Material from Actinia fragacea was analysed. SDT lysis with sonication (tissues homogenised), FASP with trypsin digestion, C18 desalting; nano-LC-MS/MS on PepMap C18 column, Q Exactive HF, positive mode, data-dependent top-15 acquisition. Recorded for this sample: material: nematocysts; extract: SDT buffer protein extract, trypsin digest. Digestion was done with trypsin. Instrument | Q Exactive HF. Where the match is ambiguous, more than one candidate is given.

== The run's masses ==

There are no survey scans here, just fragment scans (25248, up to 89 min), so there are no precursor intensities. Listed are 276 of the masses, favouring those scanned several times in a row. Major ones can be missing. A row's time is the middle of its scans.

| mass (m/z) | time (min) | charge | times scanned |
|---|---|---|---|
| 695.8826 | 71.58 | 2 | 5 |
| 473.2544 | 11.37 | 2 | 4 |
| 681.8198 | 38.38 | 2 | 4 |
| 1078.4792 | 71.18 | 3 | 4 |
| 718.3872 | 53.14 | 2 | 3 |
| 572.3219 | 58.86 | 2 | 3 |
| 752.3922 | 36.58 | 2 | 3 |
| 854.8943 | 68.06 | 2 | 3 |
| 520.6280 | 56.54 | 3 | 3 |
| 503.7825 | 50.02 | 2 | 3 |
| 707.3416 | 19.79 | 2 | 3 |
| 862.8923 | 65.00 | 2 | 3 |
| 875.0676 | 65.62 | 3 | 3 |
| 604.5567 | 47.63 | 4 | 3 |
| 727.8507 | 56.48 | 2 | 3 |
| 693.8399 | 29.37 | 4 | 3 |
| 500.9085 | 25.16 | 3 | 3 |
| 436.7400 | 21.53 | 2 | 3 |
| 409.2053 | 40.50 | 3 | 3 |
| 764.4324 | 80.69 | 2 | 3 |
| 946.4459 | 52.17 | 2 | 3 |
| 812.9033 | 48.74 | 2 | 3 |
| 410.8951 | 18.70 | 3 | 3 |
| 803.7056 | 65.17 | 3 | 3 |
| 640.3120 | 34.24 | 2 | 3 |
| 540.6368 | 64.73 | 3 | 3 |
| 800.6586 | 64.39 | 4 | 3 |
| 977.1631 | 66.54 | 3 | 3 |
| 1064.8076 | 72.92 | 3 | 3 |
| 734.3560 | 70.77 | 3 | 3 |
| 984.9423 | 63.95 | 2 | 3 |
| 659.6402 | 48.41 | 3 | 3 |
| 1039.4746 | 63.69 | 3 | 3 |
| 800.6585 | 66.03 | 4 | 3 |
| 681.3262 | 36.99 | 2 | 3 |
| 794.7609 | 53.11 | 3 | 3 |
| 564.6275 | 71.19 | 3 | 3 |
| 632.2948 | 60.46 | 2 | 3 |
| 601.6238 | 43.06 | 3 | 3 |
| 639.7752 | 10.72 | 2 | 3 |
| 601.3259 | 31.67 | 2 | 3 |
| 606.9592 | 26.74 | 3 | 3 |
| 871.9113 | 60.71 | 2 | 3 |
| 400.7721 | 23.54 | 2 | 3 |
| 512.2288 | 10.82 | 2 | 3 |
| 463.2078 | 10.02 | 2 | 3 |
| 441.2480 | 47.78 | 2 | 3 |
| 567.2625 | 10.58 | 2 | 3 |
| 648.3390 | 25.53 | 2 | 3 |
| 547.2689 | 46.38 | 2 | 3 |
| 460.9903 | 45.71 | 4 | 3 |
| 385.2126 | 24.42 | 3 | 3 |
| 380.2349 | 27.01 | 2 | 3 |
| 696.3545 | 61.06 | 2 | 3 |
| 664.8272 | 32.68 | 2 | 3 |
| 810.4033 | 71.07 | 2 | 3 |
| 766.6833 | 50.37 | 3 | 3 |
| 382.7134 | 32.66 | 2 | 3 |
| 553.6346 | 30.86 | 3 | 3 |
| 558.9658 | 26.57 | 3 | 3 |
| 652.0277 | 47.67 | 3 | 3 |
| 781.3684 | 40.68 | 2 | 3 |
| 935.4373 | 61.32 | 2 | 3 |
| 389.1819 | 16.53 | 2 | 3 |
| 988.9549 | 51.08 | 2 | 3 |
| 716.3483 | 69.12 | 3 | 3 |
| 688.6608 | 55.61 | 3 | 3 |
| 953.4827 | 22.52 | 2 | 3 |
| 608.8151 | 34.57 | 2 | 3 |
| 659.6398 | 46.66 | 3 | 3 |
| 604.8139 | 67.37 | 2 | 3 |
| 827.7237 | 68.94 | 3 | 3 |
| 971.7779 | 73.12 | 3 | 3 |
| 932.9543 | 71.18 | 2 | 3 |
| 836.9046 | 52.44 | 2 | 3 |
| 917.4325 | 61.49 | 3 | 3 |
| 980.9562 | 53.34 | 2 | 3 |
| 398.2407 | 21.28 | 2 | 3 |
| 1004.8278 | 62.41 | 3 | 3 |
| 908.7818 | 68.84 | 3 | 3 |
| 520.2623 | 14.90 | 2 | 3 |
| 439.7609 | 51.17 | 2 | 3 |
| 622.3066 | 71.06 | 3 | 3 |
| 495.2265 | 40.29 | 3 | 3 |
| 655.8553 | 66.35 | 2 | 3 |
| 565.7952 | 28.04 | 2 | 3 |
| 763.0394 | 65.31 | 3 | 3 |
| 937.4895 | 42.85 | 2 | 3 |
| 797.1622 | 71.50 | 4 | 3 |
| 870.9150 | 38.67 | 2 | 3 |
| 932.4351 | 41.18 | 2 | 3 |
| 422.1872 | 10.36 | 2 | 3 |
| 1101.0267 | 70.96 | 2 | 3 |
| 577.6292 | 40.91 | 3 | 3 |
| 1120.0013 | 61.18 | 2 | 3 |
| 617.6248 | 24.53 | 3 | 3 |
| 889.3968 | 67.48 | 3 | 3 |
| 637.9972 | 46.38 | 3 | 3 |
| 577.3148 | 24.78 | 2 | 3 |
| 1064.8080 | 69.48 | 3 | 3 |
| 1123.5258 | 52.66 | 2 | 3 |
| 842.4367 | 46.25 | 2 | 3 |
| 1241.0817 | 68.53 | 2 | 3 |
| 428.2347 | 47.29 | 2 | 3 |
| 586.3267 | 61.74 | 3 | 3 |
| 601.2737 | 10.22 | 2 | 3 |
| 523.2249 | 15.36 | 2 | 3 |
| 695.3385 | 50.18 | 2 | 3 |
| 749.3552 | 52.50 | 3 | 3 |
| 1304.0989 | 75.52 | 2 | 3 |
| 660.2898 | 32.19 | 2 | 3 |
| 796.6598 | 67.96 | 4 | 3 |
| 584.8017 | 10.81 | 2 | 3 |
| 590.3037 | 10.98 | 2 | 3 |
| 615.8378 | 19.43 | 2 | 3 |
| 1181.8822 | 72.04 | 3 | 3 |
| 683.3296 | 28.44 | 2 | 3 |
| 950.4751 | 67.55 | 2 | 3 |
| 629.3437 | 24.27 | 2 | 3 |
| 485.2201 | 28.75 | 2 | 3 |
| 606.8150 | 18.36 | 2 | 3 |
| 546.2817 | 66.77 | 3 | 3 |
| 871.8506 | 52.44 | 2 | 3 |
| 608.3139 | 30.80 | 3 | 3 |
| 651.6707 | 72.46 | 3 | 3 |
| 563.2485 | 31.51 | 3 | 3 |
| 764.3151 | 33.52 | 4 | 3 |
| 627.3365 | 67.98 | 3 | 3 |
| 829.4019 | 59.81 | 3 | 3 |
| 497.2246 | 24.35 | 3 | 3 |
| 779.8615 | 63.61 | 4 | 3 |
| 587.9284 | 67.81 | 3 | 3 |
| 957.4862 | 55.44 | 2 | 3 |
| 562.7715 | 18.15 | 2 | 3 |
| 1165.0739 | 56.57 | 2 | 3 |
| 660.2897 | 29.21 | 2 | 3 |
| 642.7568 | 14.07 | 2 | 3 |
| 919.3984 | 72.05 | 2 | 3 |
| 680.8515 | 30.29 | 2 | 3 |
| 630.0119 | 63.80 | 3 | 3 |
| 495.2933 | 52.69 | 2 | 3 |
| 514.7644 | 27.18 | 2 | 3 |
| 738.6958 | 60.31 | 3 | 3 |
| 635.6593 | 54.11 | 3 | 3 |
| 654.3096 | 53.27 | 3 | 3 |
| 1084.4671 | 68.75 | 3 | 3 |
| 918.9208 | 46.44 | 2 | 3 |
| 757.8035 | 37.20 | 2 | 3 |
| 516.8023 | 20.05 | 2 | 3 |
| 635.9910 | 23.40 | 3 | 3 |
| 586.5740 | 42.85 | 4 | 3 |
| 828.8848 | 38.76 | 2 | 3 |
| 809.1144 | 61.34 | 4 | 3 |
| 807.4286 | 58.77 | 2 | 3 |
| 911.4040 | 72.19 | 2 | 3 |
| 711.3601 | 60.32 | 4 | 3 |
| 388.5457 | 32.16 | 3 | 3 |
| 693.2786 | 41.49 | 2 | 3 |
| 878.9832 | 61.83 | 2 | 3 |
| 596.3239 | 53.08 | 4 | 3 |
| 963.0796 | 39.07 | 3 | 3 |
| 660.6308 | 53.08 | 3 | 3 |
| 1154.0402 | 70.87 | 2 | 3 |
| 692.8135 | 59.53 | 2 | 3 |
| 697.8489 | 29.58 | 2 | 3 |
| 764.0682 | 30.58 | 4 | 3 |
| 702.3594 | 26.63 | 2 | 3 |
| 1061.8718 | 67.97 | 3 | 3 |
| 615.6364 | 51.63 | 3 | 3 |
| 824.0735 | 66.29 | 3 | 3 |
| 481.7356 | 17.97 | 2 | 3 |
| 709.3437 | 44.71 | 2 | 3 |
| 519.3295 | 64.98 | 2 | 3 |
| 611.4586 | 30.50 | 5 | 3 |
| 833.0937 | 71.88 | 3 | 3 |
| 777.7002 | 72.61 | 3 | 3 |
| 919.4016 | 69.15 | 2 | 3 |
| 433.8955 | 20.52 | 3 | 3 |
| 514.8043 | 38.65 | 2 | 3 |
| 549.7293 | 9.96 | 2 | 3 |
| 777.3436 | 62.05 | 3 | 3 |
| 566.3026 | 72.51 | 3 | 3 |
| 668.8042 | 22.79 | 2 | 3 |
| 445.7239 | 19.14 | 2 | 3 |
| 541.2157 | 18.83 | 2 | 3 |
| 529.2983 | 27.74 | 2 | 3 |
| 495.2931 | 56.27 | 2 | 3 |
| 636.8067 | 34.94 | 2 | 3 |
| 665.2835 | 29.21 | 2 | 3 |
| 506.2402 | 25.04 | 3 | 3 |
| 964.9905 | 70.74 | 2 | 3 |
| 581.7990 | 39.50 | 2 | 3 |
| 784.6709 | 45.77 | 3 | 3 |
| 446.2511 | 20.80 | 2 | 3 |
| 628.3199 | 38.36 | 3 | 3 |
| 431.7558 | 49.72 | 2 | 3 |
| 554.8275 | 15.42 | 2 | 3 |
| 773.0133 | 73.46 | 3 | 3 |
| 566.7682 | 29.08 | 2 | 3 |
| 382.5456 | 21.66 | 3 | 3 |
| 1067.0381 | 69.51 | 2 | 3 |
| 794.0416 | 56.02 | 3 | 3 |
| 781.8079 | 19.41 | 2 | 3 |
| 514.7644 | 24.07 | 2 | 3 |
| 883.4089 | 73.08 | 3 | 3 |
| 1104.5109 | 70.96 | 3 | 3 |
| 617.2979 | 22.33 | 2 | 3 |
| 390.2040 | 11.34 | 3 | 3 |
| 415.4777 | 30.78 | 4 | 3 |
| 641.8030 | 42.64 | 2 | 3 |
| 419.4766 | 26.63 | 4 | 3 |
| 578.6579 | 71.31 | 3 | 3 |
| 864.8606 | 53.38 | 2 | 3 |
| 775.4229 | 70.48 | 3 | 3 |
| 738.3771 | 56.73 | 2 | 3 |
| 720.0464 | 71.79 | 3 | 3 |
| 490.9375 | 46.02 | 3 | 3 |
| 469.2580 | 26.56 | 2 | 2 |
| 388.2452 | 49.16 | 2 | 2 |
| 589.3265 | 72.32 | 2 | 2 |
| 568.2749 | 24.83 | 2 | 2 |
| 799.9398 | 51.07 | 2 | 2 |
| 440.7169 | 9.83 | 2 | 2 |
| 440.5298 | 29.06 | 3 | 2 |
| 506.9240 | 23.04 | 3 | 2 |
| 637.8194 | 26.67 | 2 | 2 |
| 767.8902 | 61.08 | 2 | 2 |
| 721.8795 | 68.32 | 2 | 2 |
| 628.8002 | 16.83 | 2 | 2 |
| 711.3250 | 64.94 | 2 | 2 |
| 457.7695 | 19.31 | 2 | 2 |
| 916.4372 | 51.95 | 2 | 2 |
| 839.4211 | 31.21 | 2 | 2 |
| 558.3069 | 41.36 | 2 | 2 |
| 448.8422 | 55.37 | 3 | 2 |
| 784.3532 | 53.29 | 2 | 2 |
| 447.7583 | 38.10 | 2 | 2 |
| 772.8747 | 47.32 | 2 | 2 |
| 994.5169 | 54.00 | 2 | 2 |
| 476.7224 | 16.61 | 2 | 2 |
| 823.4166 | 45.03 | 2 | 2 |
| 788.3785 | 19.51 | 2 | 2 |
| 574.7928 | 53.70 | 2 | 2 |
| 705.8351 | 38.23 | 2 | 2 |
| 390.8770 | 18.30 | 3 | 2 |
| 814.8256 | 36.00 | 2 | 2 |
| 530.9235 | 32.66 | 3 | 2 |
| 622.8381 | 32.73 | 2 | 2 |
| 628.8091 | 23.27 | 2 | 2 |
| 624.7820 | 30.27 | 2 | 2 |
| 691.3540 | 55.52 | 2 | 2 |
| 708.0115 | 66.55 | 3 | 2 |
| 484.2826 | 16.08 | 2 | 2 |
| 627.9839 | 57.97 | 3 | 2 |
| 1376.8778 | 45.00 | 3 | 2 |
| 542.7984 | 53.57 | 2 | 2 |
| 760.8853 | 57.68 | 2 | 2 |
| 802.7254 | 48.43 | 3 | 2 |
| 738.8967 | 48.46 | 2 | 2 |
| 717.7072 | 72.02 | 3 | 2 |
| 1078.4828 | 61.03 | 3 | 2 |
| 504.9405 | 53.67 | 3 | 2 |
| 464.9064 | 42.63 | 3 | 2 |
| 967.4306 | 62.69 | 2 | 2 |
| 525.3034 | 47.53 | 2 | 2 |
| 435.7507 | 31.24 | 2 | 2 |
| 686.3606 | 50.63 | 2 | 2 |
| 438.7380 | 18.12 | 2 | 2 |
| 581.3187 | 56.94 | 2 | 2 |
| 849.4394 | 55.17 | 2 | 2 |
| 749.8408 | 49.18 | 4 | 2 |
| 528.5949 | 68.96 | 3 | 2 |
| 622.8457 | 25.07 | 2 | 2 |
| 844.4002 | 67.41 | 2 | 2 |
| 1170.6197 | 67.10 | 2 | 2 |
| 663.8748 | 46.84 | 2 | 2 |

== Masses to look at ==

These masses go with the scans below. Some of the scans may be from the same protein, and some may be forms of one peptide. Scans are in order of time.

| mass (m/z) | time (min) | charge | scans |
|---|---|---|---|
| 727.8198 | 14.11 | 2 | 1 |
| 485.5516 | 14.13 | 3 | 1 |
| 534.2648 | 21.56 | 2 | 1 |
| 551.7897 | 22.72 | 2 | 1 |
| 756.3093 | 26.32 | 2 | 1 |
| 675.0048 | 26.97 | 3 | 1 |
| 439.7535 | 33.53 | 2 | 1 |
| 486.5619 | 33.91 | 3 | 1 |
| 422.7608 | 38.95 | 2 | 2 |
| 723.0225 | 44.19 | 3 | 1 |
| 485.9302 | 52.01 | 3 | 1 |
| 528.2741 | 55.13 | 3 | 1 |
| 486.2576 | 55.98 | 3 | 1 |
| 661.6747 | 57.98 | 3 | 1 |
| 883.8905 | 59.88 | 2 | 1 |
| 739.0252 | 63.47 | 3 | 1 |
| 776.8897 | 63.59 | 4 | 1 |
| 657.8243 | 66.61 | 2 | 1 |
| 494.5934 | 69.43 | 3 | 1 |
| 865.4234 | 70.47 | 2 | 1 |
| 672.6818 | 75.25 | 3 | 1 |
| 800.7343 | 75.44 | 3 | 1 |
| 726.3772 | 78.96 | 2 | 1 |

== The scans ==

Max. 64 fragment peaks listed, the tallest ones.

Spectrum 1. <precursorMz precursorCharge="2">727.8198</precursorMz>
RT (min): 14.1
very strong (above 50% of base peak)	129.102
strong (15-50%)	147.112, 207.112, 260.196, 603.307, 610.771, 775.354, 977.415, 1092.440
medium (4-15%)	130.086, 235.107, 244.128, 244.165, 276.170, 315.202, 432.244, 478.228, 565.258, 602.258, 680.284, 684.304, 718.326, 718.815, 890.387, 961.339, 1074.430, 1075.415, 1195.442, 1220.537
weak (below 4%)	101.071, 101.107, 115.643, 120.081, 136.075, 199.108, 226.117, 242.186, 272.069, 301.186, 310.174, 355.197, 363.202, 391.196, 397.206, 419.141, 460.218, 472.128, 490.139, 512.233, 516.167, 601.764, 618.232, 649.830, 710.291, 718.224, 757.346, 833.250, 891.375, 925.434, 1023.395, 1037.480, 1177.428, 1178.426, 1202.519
Proposed sequence: SFKDSDGDGNGDLK
Certainty: probable
Other possibilities: none in contention
From: Neutral and basic amino acid transport protein rBAT-like (LOC116304662, A0A6P8ITS1, Actinia tenebrosa)
What each peak is:
y1 147.112
y2 260.196
y4 432.244
y6 603.307
y8 775.354
y9 890.387
y10 977.415
y11 1092.440
y12 1220.537
y12^2 610.771
y13^2 684.304
b2 235.107
b3 363.202
b4 478.228
b5 565.258
b6 680.284
b10 1023.395
b12 1195.442
y1-H2O 129.102
y1-NH3 130.086
y2-H2O 242.186
y8-H2O 757.346
y11-H2O 1074.430
y11-NH3 1075.415
y12-H2O 1202.519
y12-H2O^2 601.764
y12-NH3^2 602.258
b4-H2O 460.218
b12-H2O 1177.428
b12-NH3 1178.426
a2 207.112
precursor-H2O^2 718.815
int. KD 244.128
int. FK 276.170
int. FKD 391.196
Imm-K 101.107
Imm-F 120.081

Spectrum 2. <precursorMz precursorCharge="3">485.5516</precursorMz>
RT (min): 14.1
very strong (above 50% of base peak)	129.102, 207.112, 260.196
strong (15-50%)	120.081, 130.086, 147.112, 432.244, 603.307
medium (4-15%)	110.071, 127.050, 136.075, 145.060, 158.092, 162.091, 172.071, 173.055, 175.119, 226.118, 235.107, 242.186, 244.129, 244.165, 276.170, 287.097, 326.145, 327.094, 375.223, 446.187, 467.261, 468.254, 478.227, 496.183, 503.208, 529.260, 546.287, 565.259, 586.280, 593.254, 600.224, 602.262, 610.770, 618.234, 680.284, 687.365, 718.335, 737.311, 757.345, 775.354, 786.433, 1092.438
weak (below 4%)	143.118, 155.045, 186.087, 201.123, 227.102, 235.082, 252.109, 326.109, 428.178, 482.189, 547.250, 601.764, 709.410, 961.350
The same neutral mass as scan 1, at another charge and at about the same time. Shared peaks include that scan's b6, y1, y2, y4, y6, y8, y11 and y12^2.
Proposed sequence: SFKDSDGDGNGDLK
Certainty: secure
Other possibilities: none in contention
From: Neutral and basic amino acid transport protein rBAT-like (LOC116304662, A0A6P8ITS1, Actinia tenebrosa)
What each peak is:
y1 147.112
y2 260.196
y3 375.223
y4 432.244
y5 546.287
y6 603.307
y7 718.335
y8 775.354
y11 1092.438
y12^2 610.770
b2 235.107
b4 478.227
b5 565.259
b6 680.284
b7 737.311
y1-H2O 129.102
y1-NH3 130.086
y2-H2O 242.186
y5-NH3 529.260
y6-NH3 586.280
y8-H2O 757.345
y12-H2O^2 601.764
y12-NH3^2 602.262
b5-H2O 547.250
a2 207.112
int. DG-CO 145.060
int. GN 172.071
int. DG 173.055
int. KD 244.129
int. FK 276.170
int. DGN 287.097
int. KDSD 446.187
Imm-F 120.081

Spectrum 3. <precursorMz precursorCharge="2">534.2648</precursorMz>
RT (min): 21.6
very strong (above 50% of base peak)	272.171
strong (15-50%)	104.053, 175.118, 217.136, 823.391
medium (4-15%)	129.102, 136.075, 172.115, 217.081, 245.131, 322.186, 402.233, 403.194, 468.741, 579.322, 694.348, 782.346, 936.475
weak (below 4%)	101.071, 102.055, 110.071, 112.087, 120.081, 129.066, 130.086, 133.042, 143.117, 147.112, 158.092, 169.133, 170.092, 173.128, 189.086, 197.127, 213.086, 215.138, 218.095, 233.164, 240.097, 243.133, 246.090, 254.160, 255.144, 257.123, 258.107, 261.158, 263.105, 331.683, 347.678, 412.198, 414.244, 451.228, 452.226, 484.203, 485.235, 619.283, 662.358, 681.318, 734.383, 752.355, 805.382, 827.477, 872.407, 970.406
Proposed sequence: MLEDKEFR
Certainty: secure
Other possibilities: none in contention
From: Neutral and basic amino acid transport protein rBAT-like (LOC116304662, A0A6P8ITS1, Actinia tenebrosa)
What each peak is:
y1 175.118
y2 322.186
y3 451.228
y4 579.322
y5 694.348
y5^2 347.678
y6 823.391
y6^2 412.198
y7 936.475
y7^2 468.741
b2 245.131
y1-NH3 158.092
y6-H2O 805.382
y6-H2O^2 403.194
a2 217.136
int. LE-CO 215.138
int. LE 243.133
Imm-E 102.055
Imm-M 104.053
Imm-R-NH3 112.087
Imm-F 120.081

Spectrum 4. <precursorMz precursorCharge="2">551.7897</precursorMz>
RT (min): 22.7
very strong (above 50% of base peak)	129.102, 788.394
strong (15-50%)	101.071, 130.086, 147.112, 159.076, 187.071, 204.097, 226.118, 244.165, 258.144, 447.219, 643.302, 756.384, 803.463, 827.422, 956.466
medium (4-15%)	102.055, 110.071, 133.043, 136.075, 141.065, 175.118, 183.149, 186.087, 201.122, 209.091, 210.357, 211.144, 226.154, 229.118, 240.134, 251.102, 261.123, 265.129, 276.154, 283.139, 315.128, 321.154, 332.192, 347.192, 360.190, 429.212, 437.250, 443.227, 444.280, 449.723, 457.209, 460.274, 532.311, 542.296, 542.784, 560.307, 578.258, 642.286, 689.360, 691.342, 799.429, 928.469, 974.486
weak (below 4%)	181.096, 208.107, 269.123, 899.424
Proposed sequence: ERLEDLAEK
Certainty: probable
Other possibilities: none in contention
From: ADP-ribosylhydrolase ARH1 (LOC116298878, A0A6P8I7S4, Actinia tenebrosa)
What each peak is:
y1 147.112
y2 276.154
y3 347.192
y4 460.274
b5 643.302
b6 756.384
b7 827.422
b8 956.466
y1-H2O 129.102
y1-NH3 130.086
y2-H2O 258.144
b2-NH3 269.123
a1 102.055
a7 799.429
a8 928.469
precursor-H2O^2 542.784
Further peaks fit a co-eluting peptide: DAQPLMDNAK, 2+, precursor 551.76. Ions: b2 187.071, b3 315.128, y3 332.192, y4 447.219, y5 578.258, y6 691.342, y7 788.394

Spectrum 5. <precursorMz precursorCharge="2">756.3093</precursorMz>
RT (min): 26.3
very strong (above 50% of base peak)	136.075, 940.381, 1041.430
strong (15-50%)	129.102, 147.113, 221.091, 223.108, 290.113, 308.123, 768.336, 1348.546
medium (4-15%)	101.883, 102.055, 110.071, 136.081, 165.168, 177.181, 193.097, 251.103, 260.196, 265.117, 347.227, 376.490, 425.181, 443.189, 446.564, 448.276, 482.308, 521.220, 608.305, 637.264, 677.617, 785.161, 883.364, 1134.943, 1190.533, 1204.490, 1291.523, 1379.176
Proposed sequence: YGSYTGDC[+57.0215]C[+57.0215]TSIK
Certainty: secure
Other possibilities: none in contention
From: Neurogenic locus notch homolog protein 1-like (LOC116300379, A0A6P8IF13, Actinia tenebrosa)
What each peak is:
y1 147.113
y2 260.196
y3 347.227
y4 448.276
y5 608.305
y6 768.336
y7 883.364
y8 940.381
y9 1041.430
y9^2 521.220
y10 1204.490
y11 1291.523
y12 1348.546
b2 221.091
b3 308.123
y1-H2O 129.102
y11-H2O^2 637.264
b3-H2O 290.113
a2 193.097
int. SY-CO 223.108
int. SY 251.103
int. YT 265.117
Imm-Y 136.075

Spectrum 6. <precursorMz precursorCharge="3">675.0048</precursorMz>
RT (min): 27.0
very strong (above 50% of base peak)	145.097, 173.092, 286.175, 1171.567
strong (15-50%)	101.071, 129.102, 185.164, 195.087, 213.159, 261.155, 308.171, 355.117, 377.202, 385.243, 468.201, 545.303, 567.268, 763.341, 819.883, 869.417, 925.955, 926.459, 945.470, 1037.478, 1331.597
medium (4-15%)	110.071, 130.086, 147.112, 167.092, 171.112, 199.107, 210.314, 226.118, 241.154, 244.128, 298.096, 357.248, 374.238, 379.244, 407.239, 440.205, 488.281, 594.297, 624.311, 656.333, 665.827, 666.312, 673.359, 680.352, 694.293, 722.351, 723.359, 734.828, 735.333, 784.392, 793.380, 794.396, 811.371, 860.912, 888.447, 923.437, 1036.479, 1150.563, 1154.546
Proposed sequence: TAIVVGHC[+71.0371]PEGSQQGNLNK
Certainty: uncertain
Other possibilities: none in contention
From: Profilin (LOC116295971, A0A6P8HWP0, Actinia tenebrosa), if the peptide is right
What each peak is:
y1 147.112
y2 261.155
y3 374.238
y4 488.281
y5 545.303
y6 673.359
y8 888.447
y9 945.470
y11 1171.567
y15^2 819.883
y16^2 869.417
y17^2 925.955
b2 173.092
b3 286.175
b4 385.243
y1-H2O 129.102
y1-NH3 130.086
y2-NH3 244.128
y6-NH3 656.333
y7-NH3 784.392
y11-NH3 1154.546
y15-NH3^2 811.371
a2 145.097
a4 357.248
int. GH-CO 167.092
int. IV-CO 185.164
int. GH 195.087
int. IV 213.159
int. VGHC[+71.0371] 468.201
Imm-Q 101.071
Imm-H 110.071
y17^2 isotope 926.459

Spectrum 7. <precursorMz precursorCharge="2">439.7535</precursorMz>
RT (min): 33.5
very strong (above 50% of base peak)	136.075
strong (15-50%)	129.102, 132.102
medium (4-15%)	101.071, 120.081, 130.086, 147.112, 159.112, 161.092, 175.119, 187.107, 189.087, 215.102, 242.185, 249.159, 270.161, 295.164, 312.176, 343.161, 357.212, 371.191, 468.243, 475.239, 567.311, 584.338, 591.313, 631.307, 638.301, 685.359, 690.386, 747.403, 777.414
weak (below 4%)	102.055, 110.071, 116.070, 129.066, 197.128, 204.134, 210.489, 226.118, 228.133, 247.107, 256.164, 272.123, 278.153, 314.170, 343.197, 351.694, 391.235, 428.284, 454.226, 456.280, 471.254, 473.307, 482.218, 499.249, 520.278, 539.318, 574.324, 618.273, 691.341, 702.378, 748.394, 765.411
Proposed sequence: LKDVQYI
Certainty: secure
Other possibilities: none in contention
From: Neutral and basic amino acid transport protein rBAT-like (LOC116304662, A0A6P8ITS1, Actinia tenebrosa)
What each peak is:
y1 132.102
y2 295.164
y6 765.411
b2 242.185
b3 357.212
b4 456.280
b5 584.338
b6 747.403
b5-NH3 567.311
a4 428.284
int. DVQ 343.161
int. KDV 343.197
int. KDVQ 471.254
Imm-Q 101.071
Imm-Y 136.075

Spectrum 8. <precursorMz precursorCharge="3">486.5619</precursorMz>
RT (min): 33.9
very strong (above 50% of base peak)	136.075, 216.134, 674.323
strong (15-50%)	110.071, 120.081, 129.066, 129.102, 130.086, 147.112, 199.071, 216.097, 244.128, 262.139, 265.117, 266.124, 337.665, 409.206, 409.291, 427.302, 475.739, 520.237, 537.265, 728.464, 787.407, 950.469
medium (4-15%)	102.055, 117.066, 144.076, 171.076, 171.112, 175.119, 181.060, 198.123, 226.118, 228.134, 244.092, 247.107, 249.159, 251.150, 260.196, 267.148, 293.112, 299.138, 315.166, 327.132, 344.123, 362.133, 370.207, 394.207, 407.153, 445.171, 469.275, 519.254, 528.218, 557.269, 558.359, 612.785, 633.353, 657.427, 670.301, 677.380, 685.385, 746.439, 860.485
Proposed sequence: TNEYYLHQFDK
Certainty: secure
Other possibilities: none in contention
From: Neutral and basic amino acid transport protein rBAT-like (LOC116304662, A0A6P8ITS1, Actinia tenebrosa)
What each peak is:
y1 147.112
y2 262.139
y3 409.206
y4 537.265
y5 674.323
y5^2 337.665
y6 787.407
y6^2 394.207
y7 950.469
y7^2 475.739
y8^2 557.269
b2 216.097
y1-H2O 129.102
y1-NH3 130.086
y2-H2O 244.128
y4-H2O 519.254
y4-NH3 520.237
y9-H2O^2 612.785
y10-NH3^2 670.301
b2-NH3 199.071
b3-H2O 327.132
int. NE 244.092
int. LH 251.150
int. EY-CO 265.117
int. HQ 266.124
int. EY 293.112
int. NEY 407.153
int. HQFD 528.218
Imm-E 102.055
Imm-H 110.071
Imm-F 120.081
Imm-Y 136.075

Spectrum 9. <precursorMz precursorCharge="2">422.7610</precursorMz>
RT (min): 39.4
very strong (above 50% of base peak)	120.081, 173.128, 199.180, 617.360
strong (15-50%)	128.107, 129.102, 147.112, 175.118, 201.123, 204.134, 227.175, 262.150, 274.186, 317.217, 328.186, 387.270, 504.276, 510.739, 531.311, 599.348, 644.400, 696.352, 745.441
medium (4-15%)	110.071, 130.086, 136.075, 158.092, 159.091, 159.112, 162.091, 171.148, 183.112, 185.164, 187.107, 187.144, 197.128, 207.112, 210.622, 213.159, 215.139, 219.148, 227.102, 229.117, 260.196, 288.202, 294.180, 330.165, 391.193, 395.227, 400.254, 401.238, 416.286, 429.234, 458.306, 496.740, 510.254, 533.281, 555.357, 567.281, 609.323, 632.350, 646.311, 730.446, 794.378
Proposed sequence: VTLDVIGK
Certainty: secure
Other possibilities: none in contention
From: Cholesterol 24-hydroxylase (LOC116301543, A0A6P8IIC5, Actinia tenebrosa)
What each peak is:
y1 147.112
y2 204.134
y3 317.217
y4 416.286
y5 531.311
y6 644.400
y7 745.441
b2 201.123
b4 429.234
y1-H2O 129.102
y1-NH3 130.086
y2-NH3 187.107
b2-H2O 183.112
a2 173.128
a4 401.238
int. LDV 328.186
int. TLD 330.165
Further peaks fit a co-eluting peptide: FSVDTFK, 2+, precursor 422.22. Ions: y2 294.180, y3 395.227, y4 510.254, y5 609.323, y6 696.352

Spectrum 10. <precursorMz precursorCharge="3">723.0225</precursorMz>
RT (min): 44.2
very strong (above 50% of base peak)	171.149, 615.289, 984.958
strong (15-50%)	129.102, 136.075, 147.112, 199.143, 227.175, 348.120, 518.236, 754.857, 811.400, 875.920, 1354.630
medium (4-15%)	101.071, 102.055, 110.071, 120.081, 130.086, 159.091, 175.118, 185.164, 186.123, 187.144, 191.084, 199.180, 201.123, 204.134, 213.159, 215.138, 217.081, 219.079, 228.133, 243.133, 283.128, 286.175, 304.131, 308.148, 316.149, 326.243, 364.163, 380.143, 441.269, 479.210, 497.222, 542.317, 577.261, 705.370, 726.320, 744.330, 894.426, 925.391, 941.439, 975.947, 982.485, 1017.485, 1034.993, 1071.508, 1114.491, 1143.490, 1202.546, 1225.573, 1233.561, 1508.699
Proposed sequence: VVSMEIPRPVEGEEPPGC[+57.0215]GK
Certainty: secure
Other possibilities: none in contention
From: Splicing factor U2AF subunit (LOC116304074, A0A6P8IR46, Actinia tenebrosa)
What each peak is:
y1 147.112
y2 204.134
y3 364.163
y5 518.236
y6 615.289
y6^2 308.148
y7 744.330
y14 1508.699
y14^2 754.857
y15^2 811.400
y16^2 875.920
y17^2 941.439
y18^2 984.958
b2 199.143
b3 286.175
y1-H2O 129.102
y1-NH3 130.086
y2-H2O 186.123
y7-H2O 726.320
y18-H2O^2 975.947
a2 171.149
int. SM-CO 191.084
int. EI-CO 215.138
int. SM 219.079
int. EI 243.133
int. SME 348.120
Imm-E 102.055

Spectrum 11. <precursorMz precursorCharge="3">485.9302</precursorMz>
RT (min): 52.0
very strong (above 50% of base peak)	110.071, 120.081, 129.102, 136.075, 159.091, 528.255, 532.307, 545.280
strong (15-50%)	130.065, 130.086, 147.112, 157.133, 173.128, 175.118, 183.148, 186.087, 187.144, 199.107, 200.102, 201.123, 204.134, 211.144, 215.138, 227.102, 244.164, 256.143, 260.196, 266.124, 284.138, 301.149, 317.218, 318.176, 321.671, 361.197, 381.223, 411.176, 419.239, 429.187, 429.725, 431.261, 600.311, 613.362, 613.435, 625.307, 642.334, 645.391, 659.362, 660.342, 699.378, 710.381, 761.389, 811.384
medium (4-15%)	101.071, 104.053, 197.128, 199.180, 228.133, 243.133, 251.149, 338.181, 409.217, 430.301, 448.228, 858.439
Proposed sequence: HQYVPWITLNGK
Certainty: secure
Other possibilities: none in contention
From: Gamma-interferon-inducible lysosomal thiol reductase-like (LOC116299510, A0A6P8IA42, Actinia tenebrosa)
What each peak is:
y1 147.112
y2 204.134
y3 318.176
y4 431.261
y5 532.307
y6 645.391
b2 266.124
b3 429.187
b4 528.255
b5 625.307
b6 811.384
y1-H2O 129.102
y1-NH3 130.086
y3-NH3 301.149
b3-H2O 411.176
Imm-Q 101.071
Imm-H 110.071
Imm-Y 136.075
Imm-W 159.091

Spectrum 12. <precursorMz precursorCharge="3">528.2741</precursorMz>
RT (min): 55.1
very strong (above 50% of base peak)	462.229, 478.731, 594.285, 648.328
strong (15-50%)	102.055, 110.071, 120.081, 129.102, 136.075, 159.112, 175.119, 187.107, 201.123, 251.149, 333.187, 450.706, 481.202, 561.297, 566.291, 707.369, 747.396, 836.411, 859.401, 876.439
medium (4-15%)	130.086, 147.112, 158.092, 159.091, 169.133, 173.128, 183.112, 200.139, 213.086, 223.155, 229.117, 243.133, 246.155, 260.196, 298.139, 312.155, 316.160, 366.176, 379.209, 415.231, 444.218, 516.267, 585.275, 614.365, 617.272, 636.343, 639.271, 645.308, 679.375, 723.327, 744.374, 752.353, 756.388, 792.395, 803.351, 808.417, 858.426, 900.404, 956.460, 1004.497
Proposed sequence: HLDDLIEVSVESAR
Certainty: secure
Other possibilities: none in contention
From: ADP-ribosylhydrolase ARH1 (LOC116298878, A0A6P8I7S4, Actinia tenebrosa)
What each peak is:
y1 175.119
y2 246.155
y3 333.187
y4 462.229
y5 561.297
y6 648.328
y7 747.396
y8 876.439
b2 251.149
b3 366.176
b4 481.202
b5 594.285
b6 707.369
b7 836.411
y1-NH3 158.092
y3-NH3 316.160
y4-H2O 444.218
y8-H2O 858.426
b9-H2O 1004.497
a2 223.155
a5 566.291
a6 679.375
a7 808.417
int. VS-CO 159.112
int. VS 187.107
int. LD-CO 201.123
int. LD 229.117
int. IE 243.133
Imm-E 102.055
Imm-H 110.071

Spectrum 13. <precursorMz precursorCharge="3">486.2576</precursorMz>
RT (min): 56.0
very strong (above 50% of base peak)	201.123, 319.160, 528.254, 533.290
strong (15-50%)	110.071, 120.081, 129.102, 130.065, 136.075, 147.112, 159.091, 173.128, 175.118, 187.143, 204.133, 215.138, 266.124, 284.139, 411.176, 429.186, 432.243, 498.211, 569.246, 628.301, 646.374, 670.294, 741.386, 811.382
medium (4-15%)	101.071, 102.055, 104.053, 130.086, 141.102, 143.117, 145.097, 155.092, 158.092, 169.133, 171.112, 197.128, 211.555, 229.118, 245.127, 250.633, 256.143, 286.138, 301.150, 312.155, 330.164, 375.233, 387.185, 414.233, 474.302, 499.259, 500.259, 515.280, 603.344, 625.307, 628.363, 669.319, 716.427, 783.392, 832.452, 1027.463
Against scan 11, the neutral mass is about 0.98 Da heavier. The peaks in common include that scan's b2, b3, b4, b5, b6, y1 and y2. Moved by the same mass: scan 11's y3 to 319.160, y4 to 432.243, y5 to 533.290, y6 to 646.374.
Proposed sequence: HQYVPWITLN[+0.9840]GK
Certainty: secure
Other possibilities: none in contention
From: Gamma-interferon-inducible lysosomal thiol reductase-like (LOC116299510, A0A6P8IA42, Actinia tenebrosa)
What each peak is:
y1 147.112
y2 204.133
y3 319.160
y4 432.243
y5 533.290
y6 646.374
y7 832.452
b2 266.124
b3 429.186
b4 528.254
b5 625.307
b6 811.382
y1-H2O 129.102
y1-NH3 130.086
y3-H2O 301.150
y4-H2O 414.233
y5-H2O 515.280
y6-H2O 628.363
b3-H2O 411.176
a4 500.259
a6 783.392
int. VP-CO 169.133
int. IT-CO 187.143
int. VP 197.128
int. LN[+0.9840]-CO 201.123
int. IT 215.138
int. LN[+0.9840] 229.118
int. PW-CO 256.143
int. PW 284.139
int. LN[+0.9840]G 286.138
int. TLN[+0.9840]-H2O 312.155
int. TLN[+0.9840] 330.164
int. TLN[+0.9840]G 387.185
Imm-Q 101.071
Imm-H 110.071
Imm-Y 136.075
Imm-W 159.091

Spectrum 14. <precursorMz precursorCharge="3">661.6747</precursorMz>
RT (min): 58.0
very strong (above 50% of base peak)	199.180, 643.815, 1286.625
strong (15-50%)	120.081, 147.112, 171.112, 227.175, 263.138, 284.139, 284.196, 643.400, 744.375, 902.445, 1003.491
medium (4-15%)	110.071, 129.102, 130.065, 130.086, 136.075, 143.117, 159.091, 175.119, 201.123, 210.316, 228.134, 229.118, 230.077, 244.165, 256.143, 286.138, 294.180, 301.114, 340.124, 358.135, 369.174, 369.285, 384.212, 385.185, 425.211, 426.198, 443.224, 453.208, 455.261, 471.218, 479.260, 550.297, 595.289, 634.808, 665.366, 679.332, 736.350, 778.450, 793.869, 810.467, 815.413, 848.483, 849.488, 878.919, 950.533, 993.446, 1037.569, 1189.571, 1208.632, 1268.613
Proposed sequence: IIGLDGGAPWTSAGHANAFK
Certainty: secure
Other possibilities: none in contention
From: Profilin (LOC116295971, A0A6P8HWP0, Actinia tenebrosa)
What each peak is:
y1 147.112
y2 294.180
y4 479.260
y5 550.297
y7 744.375
y8 815.413
y9 902.445
y10 1003.491
y11 1189.571
y11^2 595.289
y12 1286.625
y12^2 643.815
y13^2 679.332
y15^2 736.350
y16^2 793.869
y18^2 878.919
b2 227.175
b3 284.196
y1-H2O 129.102
y1-NH3 130.086
y12-H2O 1268.613
y12-H2O^2 634.808
a2 199.180
int. IG-CO 143.117
int. IG 171.112
int. LD-CO 201.123
int. LD 229.118
int. DGG 230.077
int. PW-CO 256.143
int. PW 284.139
int. GLD 286.138
int. DGGA 301.114
int. PWT 385.185
Imm-H 110.071
Imm-F 120.081
Imm-W 159.091

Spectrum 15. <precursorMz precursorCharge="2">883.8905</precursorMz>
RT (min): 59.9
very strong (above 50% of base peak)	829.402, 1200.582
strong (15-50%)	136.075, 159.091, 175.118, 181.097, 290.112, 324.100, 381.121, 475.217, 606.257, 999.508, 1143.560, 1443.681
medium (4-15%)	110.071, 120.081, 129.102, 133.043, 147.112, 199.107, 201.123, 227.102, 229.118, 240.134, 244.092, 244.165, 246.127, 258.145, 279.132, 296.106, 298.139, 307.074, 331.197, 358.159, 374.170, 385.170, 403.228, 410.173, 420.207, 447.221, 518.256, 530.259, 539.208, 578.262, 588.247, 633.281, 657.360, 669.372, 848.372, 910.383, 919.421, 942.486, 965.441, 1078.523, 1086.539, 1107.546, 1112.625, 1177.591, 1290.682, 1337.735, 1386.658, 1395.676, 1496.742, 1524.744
Proposed sequence: YC[+57.0215]GWGGSGIPVDDLDR
Certainty: secure
Other possibilities: none in contention
From: Phospholipase A2 (LOC116290831, A0A6P8HBI3, Actinia tenebrosa)
What each peak is:
y1 175.118
y3 403.228
y4 518.256
y5 633.281
y7 829.402
y8 942.486
y9 999.508
y10 1086.539
y11 1143.560
y12 1200.582
y13 1386.658
y14 1443.681
b2 324.100
b3 381.121
a2 296.106
int. DL-CO 201.123
int. DL 229.118
int. SGI-H2O 240.134
int. SGI 258.145
Imm-C(cam) 133.043
Imm-Y 136.075
Imm-W 159.091

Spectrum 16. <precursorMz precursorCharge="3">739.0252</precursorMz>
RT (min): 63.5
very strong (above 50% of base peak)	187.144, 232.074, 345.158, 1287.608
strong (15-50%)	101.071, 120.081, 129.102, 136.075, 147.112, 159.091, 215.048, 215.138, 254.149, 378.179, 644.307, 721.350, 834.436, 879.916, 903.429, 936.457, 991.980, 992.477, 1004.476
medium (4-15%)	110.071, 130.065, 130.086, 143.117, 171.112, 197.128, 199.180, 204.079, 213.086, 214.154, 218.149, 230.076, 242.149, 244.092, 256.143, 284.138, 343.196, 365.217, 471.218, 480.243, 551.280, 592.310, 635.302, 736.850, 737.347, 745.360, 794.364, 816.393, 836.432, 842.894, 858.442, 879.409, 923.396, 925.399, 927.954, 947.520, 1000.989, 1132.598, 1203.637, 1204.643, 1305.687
Proposed sequence: AC[+57.0215]IIGLDGGAPWTSAGHAN[+0.9840]AFK
Certainty: secure
Other possibilities: none in contention
From: Profilin (LOC116295971, A0A6P8HWP0, Actinia tenebrosa)
What each peak is:
y1 147.112
y3 365.217
y4 480.243
y5 551.280
y7 745.360
y8 816.393
y9 903.429
y10 1004.476
y12 1287.608
y12^2 644.307
y15^2 736.850
y16^2 794.364
y18^2 879.409
b2 232.074
b3 345.158
y1-H2O 129.102
y1-NH3 130.086
y12-H2O^2 635.302
a2 204.079
int. IG-CO 143.117
int. IG 171.112
int. DGG 230.076
int. PW-CO 256.143
int. PW 284.138
Imm-H 110.071
Imm-F 120.081
Imm-W 159.091
y15^2 isotope 737.347
y18^2 isotope 879.916

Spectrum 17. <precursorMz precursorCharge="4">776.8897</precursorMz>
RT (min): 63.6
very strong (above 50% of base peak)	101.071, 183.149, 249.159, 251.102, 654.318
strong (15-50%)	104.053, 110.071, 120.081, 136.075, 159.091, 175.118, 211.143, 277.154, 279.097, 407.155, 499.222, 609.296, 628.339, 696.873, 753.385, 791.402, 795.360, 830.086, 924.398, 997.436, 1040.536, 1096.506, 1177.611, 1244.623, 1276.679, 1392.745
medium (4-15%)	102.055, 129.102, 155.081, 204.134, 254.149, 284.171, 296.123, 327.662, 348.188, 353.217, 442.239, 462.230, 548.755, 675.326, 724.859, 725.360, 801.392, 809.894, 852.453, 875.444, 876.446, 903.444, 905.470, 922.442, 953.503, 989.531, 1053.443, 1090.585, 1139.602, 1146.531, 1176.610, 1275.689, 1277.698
Proposed sequence: DYQPIPGMSETASVHVPGVVSTVVPDSAHK
Certainty: probable
Other possibilities: none in contention
From: Splicing factor U2AF subunit (LOC116304074, A0A6P8IR46, Actinia tenebrosa)
What each peak is:
y2 284.171
y4 442.239
y6 654.318
y6^2 327.662
y7 753.385
y8 852.453
y9 953.503
y10 1040.536
y11 1139.602
y14 1392.745
y14^2 696.873
y25^2 1244.623
y25^3 830.086
b2 279.097
b3 407.155
y1-H2O 129.102
a2 251.102
int. VPG 254.149
int. VPGV 353.217
Imm-Q 101.071
Imm-E 102.055
Imm-M 104.053
Imm-H 110.071
Imm-Y 136.075
Further peaks fit a co-eluting peptide: KDLYANTVLSGGSTMYPGIADR, 3+, precursor 777.05. Ions: y1 175.118, y6 628.339, y7 791.402, b8 905.470, y8 922.442

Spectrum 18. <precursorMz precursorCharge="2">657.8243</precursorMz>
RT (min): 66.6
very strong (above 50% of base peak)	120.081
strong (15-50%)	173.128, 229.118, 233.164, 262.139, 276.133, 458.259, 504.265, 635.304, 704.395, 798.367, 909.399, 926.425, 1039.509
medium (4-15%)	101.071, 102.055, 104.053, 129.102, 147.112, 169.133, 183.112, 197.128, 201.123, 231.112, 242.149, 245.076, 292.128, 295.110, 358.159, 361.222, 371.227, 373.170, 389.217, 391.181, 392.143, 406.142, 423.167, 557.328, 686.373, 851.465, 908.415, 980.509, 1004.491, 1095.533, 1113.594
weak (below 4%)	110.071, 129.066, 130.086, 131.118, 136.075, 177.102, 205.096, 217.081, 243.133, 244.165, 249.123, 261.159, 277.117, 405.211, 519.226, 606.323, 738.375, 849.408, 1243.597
Proposed sequence: AGFIQYMLEDK
Certainty: secure
Other possibilities: none in contention
From: Neutral and basic amino acid transport protein rBAT-like (LOC116304662, A0A6P8ITS1, Actinia tenebrosa)
What each peak is:
y1 147.112
y2 262.139
y3 391.181
y4 504.265
y5 635.304
y6 798.367
y7 926.425
y8 1039.509
y10 1243.597
b2 129.066
b3 276.133
b4 389.217
y1-H2O 129.102
y1-NH3 130.086
y3-H2O 373.170
y7-H2O 908.415
y7-NH3 909.399
a2 101.071
a4 361.222
int. GF-CO 177.102
int. GF 205.096
int. ED-CO 217.081
int. FI-CO 233.164
int. IQ 242.149
int. LE 243.133
int. ED 245.076
int. FI 261.159
int. QY 292.128
int. YM 295.110
int. LED 358.159
int. IQY 405.211
int. QYM 423.167
Imm-E 102.055
Imm-M 104.053
Imm-F 120.081
Imm-Y 136.075

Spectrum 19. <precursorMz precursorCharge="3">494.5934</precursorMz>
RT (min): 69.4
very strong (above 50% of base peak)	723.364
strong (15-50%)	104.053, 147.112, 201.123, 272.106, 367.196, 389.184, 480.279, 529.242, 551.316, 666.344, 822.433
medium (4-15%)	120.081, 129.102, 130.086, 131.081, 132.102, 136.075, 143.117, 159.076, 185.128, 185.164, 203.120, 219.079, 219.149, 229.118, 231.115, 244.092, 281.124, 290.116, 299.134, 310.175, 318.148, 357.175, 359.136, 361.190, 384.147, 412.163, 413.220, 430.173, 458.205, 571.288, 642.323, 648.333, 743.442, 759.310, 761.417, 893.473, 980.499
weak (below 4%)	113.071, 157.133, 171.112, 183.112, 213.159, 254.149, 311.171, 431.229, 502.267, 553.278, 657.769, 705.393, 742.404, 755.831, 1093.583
Proposed sequence: ASMVLSAVGDALGYK
Certainty: secure
Other possibilities: none in contention
From: ADP-ribosylhydrolase ARH1 (LOC116298878, A0A6P8I7S4, Actinia tenebrosa)
What each peak is:
y1 147.112
y2 310.175
y3 367.196
y4 480.279
y5 551.316
y6 666.344
y7 723.364
y8 822.433
y9 893.473
y10 980.499
y11 1093.583
b2 159.076
b3 290.116
b4 389.184
b5 502.267
y1-H2O 129.102
y1-NH3 130.086
y6-H2O 648.333
b3-H2O 272.106
b6-H2O 571.288
b7-H2O 642.323
a2 131.081
a4 361.190
int. AV-CO 143.117
int. AL-CO 157.133
int. AV 171.112
int. LS-H2O 183.112
int. AL 185.128
int. VL-CO 185.164
int. LS 201.123
int. MV-CO 203.120
int. VL 213.159
int. SM 219.079
int. MV 231.115
int. GDA 244.092
int. SMV 318.148
int. GDAL 357.175
int. SMVL 431.229
Imm-M 104.053
Imm-Y 136.075

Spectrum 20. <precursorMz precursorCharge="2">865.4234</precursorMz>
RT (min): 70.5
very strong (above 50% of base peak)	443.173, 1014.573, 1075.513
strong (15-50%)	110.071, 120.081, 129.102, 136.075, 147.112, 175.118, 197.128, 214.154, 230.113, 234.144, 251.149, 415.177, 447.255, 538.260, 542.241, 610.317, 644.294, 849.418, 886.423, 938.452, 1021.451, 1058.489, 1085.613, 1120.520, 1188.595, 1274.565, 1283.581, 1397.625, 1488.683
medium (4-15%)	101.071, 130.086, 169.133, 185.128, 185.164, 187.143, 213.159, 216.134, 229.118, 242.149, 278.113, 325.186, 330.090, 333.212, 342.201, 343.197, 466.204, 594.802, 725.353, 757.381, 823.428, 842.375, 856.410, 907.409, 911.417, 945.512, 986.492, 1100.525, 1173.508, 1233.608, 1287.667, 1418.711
Proposed sequence: QLTITDFADNFTTSR
Certainty: secure
Other possibilities: none in contention
From: Nucleoside diphosphate kinase 7-like (LOC116288840, A0A6P8H8I4, Actinia tenebrosa)
What each peak is:
y1 175.118
y6 725.353
y8 911.417
y9 1058.489
y10 1173.508
y11 1274.565
y13 1488.683
b2 242.149
b3 343.197
b3-H2O 325.186
a1 101.071
a2 214.154
precursor-H2O^2 856.410
Imm-F 120.081

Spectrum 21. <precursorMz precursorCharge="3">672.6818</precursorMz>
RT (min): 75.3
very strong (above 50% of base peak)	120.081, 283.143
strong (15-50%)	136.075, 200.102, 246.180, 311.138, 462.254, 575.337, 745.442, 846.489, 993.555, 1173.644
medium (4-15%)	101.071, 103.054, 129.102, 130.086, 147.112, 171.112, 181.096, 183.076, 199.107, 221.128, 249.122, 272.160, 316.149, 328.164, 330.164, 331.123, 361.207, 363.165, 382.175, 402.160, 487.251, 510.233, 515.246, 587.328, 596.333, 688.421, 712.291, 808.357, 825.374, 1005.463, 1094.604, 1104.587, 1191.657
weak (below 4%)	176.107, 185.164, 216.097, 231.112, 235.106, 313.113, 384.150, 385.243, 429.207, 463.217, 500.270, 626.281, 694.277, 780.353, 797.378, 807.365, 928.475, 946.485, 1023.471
Proposed sequence: FYAQSDLPTFTGLITDVK
Certainty: secure
Other possibilities: none in contention
From: Neutral and basic amino acid transport protein rBAT-like (LOC116304662, A0A6P8ITS1, Actinia tenebrosa)
What each peak is:
y1 147.112
y2 246.180
y3 361.207
y4 462.254
y5 575.337
y6 688.421
y7 745.442
y8 846.489
y9 993.555
y10 1094.604
y11 1191.657
y11^2 596.333
b2 311.138
b3 382.175
b4 510.233
b6 712.291
b7 825.374
b9 1023.471
y1-H2O 129.102
y1-NH3 130.086
y11-H2O 1173.644
y11-H2O^2 587.328
b6-H2O 694.277
b7-H2O 807.365
b9-H2O 1005.463
a2 283.143
a7 797.378
int. GL 171.112
int. PT-H2O 181.096
int. PT 199.107
int. AQ 200.102
int. QS 216.097
int. TF-CO 221.128
int. TF-H2O 231.112
int. YA 235.106
int. TF 249.122
int. TGL 272.160
int. QSD-H2O 313.113
int. SDL 316.149
int. ITD 330.164
int. QSD 331.123
int. YAQ 363.165
int. TGLI 385.243
int. AQSD 402.160
Imm-Q 101.071
Imm-F 120.081
Imm-Y 136.075

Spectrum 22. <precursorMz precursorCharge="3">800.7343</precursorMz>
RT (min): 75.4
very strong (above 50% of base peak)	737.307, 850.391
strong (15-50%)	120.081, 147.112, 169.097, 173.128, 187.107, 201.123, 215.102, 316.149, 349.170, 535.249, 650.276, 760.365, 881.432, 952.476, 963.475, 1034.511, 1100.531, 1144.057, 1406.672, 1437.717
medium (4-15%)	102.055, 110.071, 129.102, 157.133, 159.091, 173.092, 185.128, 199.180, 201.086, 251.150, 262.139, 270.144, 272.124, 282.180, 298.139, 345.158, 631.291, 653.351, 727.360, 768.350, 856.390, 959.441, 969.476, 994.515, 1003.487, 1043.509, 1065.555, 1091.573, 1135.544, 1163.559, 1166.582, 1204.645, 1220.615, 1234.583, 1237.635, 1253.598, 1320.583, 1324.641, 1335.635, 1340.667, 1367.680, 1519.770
Proposed sequence: ISDDTVLHIATAEALISDWSDK
Certainty: secure
Other possibilities: none in contention
From: ADP-ribosylhydrolase ARH1 (LOC116298878, A0A6P8I7S4, Actinia tenebrosa)
What each peak is:
y1 147.112
y2 262.139
y3 349.170
y4 535.249
y5 650.276
y6 737.307
y7 850.391
y8 963.475
y9 1034.511
y10 1163.559
y11 1234.583
y12 1335.635
y13 1406.672
y14 1519.770
y20^2 1100.531
y21^2 1144.057
b2 201.123
b3 316.149
b6 631.291
b8 881.432
b9 994.515
b10 1065.555
b12 1237.635
b14 1437.717
y1-H2O 129.102
y21-NH3^2 1135.544
b3-H2O 298.139
a2 173.128
int. IA-CO 157.133
int. AT 173.092
int. IA 185.128
int. AE 201.086
int. LH 251.150
int. AEA 272.124
Imm-E 102.055
Imm-H 110.071
Imm-W 159.091

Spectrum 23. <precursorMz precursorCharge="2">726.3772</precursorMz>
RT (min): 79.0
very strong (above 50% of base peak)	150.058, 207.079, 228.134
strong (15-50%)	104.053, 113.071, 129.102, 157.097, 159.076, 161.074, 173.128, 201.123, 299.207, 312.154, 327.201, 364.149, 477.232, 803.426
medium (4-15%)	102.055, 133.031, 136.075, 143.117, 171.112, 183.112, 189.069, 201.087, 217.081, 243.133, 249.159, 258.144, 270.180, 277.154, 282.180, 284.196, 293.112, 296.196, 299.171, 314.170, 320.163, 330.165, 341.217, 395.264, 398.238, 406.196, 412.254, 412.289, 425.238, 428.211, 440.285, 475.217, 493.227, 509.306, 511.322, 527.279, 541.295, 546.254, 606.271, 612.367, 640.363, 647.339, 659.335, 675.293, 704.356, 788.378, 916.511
Proposed sequence: not identified

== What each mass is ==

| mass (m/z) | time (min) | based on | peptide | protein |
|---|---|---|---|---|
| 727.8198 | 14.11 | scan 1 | SFKDSDGDGNGDLK | Neutral and basic amino acid transport protein rBAT-like (A0A6P8ITS1) |
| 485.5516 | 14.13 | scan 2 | SFKDSDGDGNGDLK | Neutral and basic amino acid transport protein rBAT-like (A0A6P8ITS1) |
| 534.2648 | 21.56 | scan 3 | MLEDKEFR | Neutral and basic amino acid transport protein rBAT-like (A0A6P8ITS1) |
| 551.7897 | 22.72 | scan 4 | ERLEDLAEK | ADP-ribosylhydrolase ARH1 (A0A6P8I7S4) |
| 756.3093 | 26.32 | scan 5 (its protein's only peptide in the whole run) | YGSYTGDC[+57.0215]C[+57.0215]TSIK | Neurogenic locus notch homolog protein 1-like (A0A6P8IF13) (rests on one peptide) |
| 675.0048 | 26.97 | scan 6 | TAIVVGHC[+71.0371]PEGSQQGNLNK (uncertain) | Profilin (A0A6P8HWP0), if the peptide is right |
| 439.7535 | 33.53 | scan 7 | LKDVQYI | Neutral and basic amino acid transport protein rBAT-like (A0A6P8ITS1) |
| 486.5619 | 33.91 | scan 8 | TNEYYLHQFDK | Neutral and basic amino acid transport protein rBAT-like (A0A6P8ITS1) |
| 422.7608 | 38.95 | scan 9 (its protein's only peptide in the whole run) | VTLDVIGK | Cholesterol 24-hydroxylase (A0A6P8IIC5) (rests on one peptide) |
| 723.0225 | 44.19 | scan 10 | VVSMEIPRPVEGEEPPGC[+57.0215]GK | Splicing factor U2AF subunit (A0A6P8IR46) |
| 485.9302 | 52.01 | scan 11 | HQYVPWITLNGK | Gamma-interferon-inducible lysosomal thiol reductase-like (A0A6P8IA42) |
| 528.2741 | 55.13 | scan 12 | HLDDLIEVSVESAR | ADP-ribosylhydrolase ARH1 (A0A6P8I7S4) |
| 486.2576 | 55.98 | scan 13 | HQYVPWITLN[+0.9840]GK | Gamma-interferon-inducible lysosomal thiol reductase-like (A0A6P8IA42) |
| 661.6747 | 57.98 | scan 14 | IIGLDGGAPWTSAGHANAFK | Profilin (A0A6P8HWP0) |
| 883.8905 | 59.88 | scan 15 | YC[+57.0215]GWGGSGIPVDDLDR | Phospholipase A2 (A0A6P8HBI3) |
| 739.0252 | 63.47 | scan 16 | AC[+57.0215]IIGLDGGAPWTSAGHAN[+0.9840]AFK | Profilin (A0A6P8HWP0) |
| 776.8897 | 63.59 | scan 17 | DYQPIPGMSETASVHVPGVVSTVVPDSAHK | Splicing factor U2AF subunit (A0A6P8IR46) |
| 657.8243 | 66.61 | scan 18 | AGFIQYMLEDK | Neutral and basic amino acid transport protein rBAT-like (A0A6P8ITS1) |
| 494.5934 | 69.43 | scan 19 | ASMVLSAVGDALGYK | ADP-ribosylhydrolase ARH1 (A0A6P8I7S4) |
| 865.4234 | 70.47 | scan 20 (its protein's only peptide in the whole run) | QLTITDFADNFTTSR | Nucleoside diphosphate kinase 7-like (A0A6P8H8I4) (rests on one peptide) |
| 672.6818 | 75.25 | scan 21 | FYAQSDLPTFTGLITDVK | Neutral and basic amino acid transport protein rBAT-like (A0A6P8ITS1) |
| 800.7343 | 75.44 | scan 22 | ISDDTVLHIATAEALISDWSDK | ADP-ribosylhydrolase ARH1 (A0A6P8I7S4) |
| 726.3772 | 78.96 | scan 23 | unassigned | - |

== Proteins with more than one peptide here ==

- Scans 1, 2, 3, 7, 8, 18 and 21: 6 peptides of Neutral and basic amino acid transport protein rBAT-like (LOC116304662, A0A6P8ITS1, Actinia tenebrosa). These scans cover residues 94-107, 216-226, 259-272, 333-350 and 562-568 of its 568 residues.
- Scans 4, 12, 19 and 22: 4 peptides of ADP-ribosylhydrolase ARH1 (LOC116298878, A0A6P8I7S4, Actinia tenebrosa). These scans cover residues 7-21, 56-77, 148-161 and 336-344 of its 353 residues.
- Scans 10 and 17: 2 peptides of Splicing factor U2AF subunit (LOC116304074, A0A6P8IR46, Actinia tenebrosa). These scans cover residues 289-318 and 469-488 of its 532 residues.
- Scans 14 and 16: 2 peptides of Profilin (LOC116295971, A0A6P8HWP0, Actinia tenebrosa). These scans cover residues 26-47 of its 140 residues. Scan 6 may belong here too.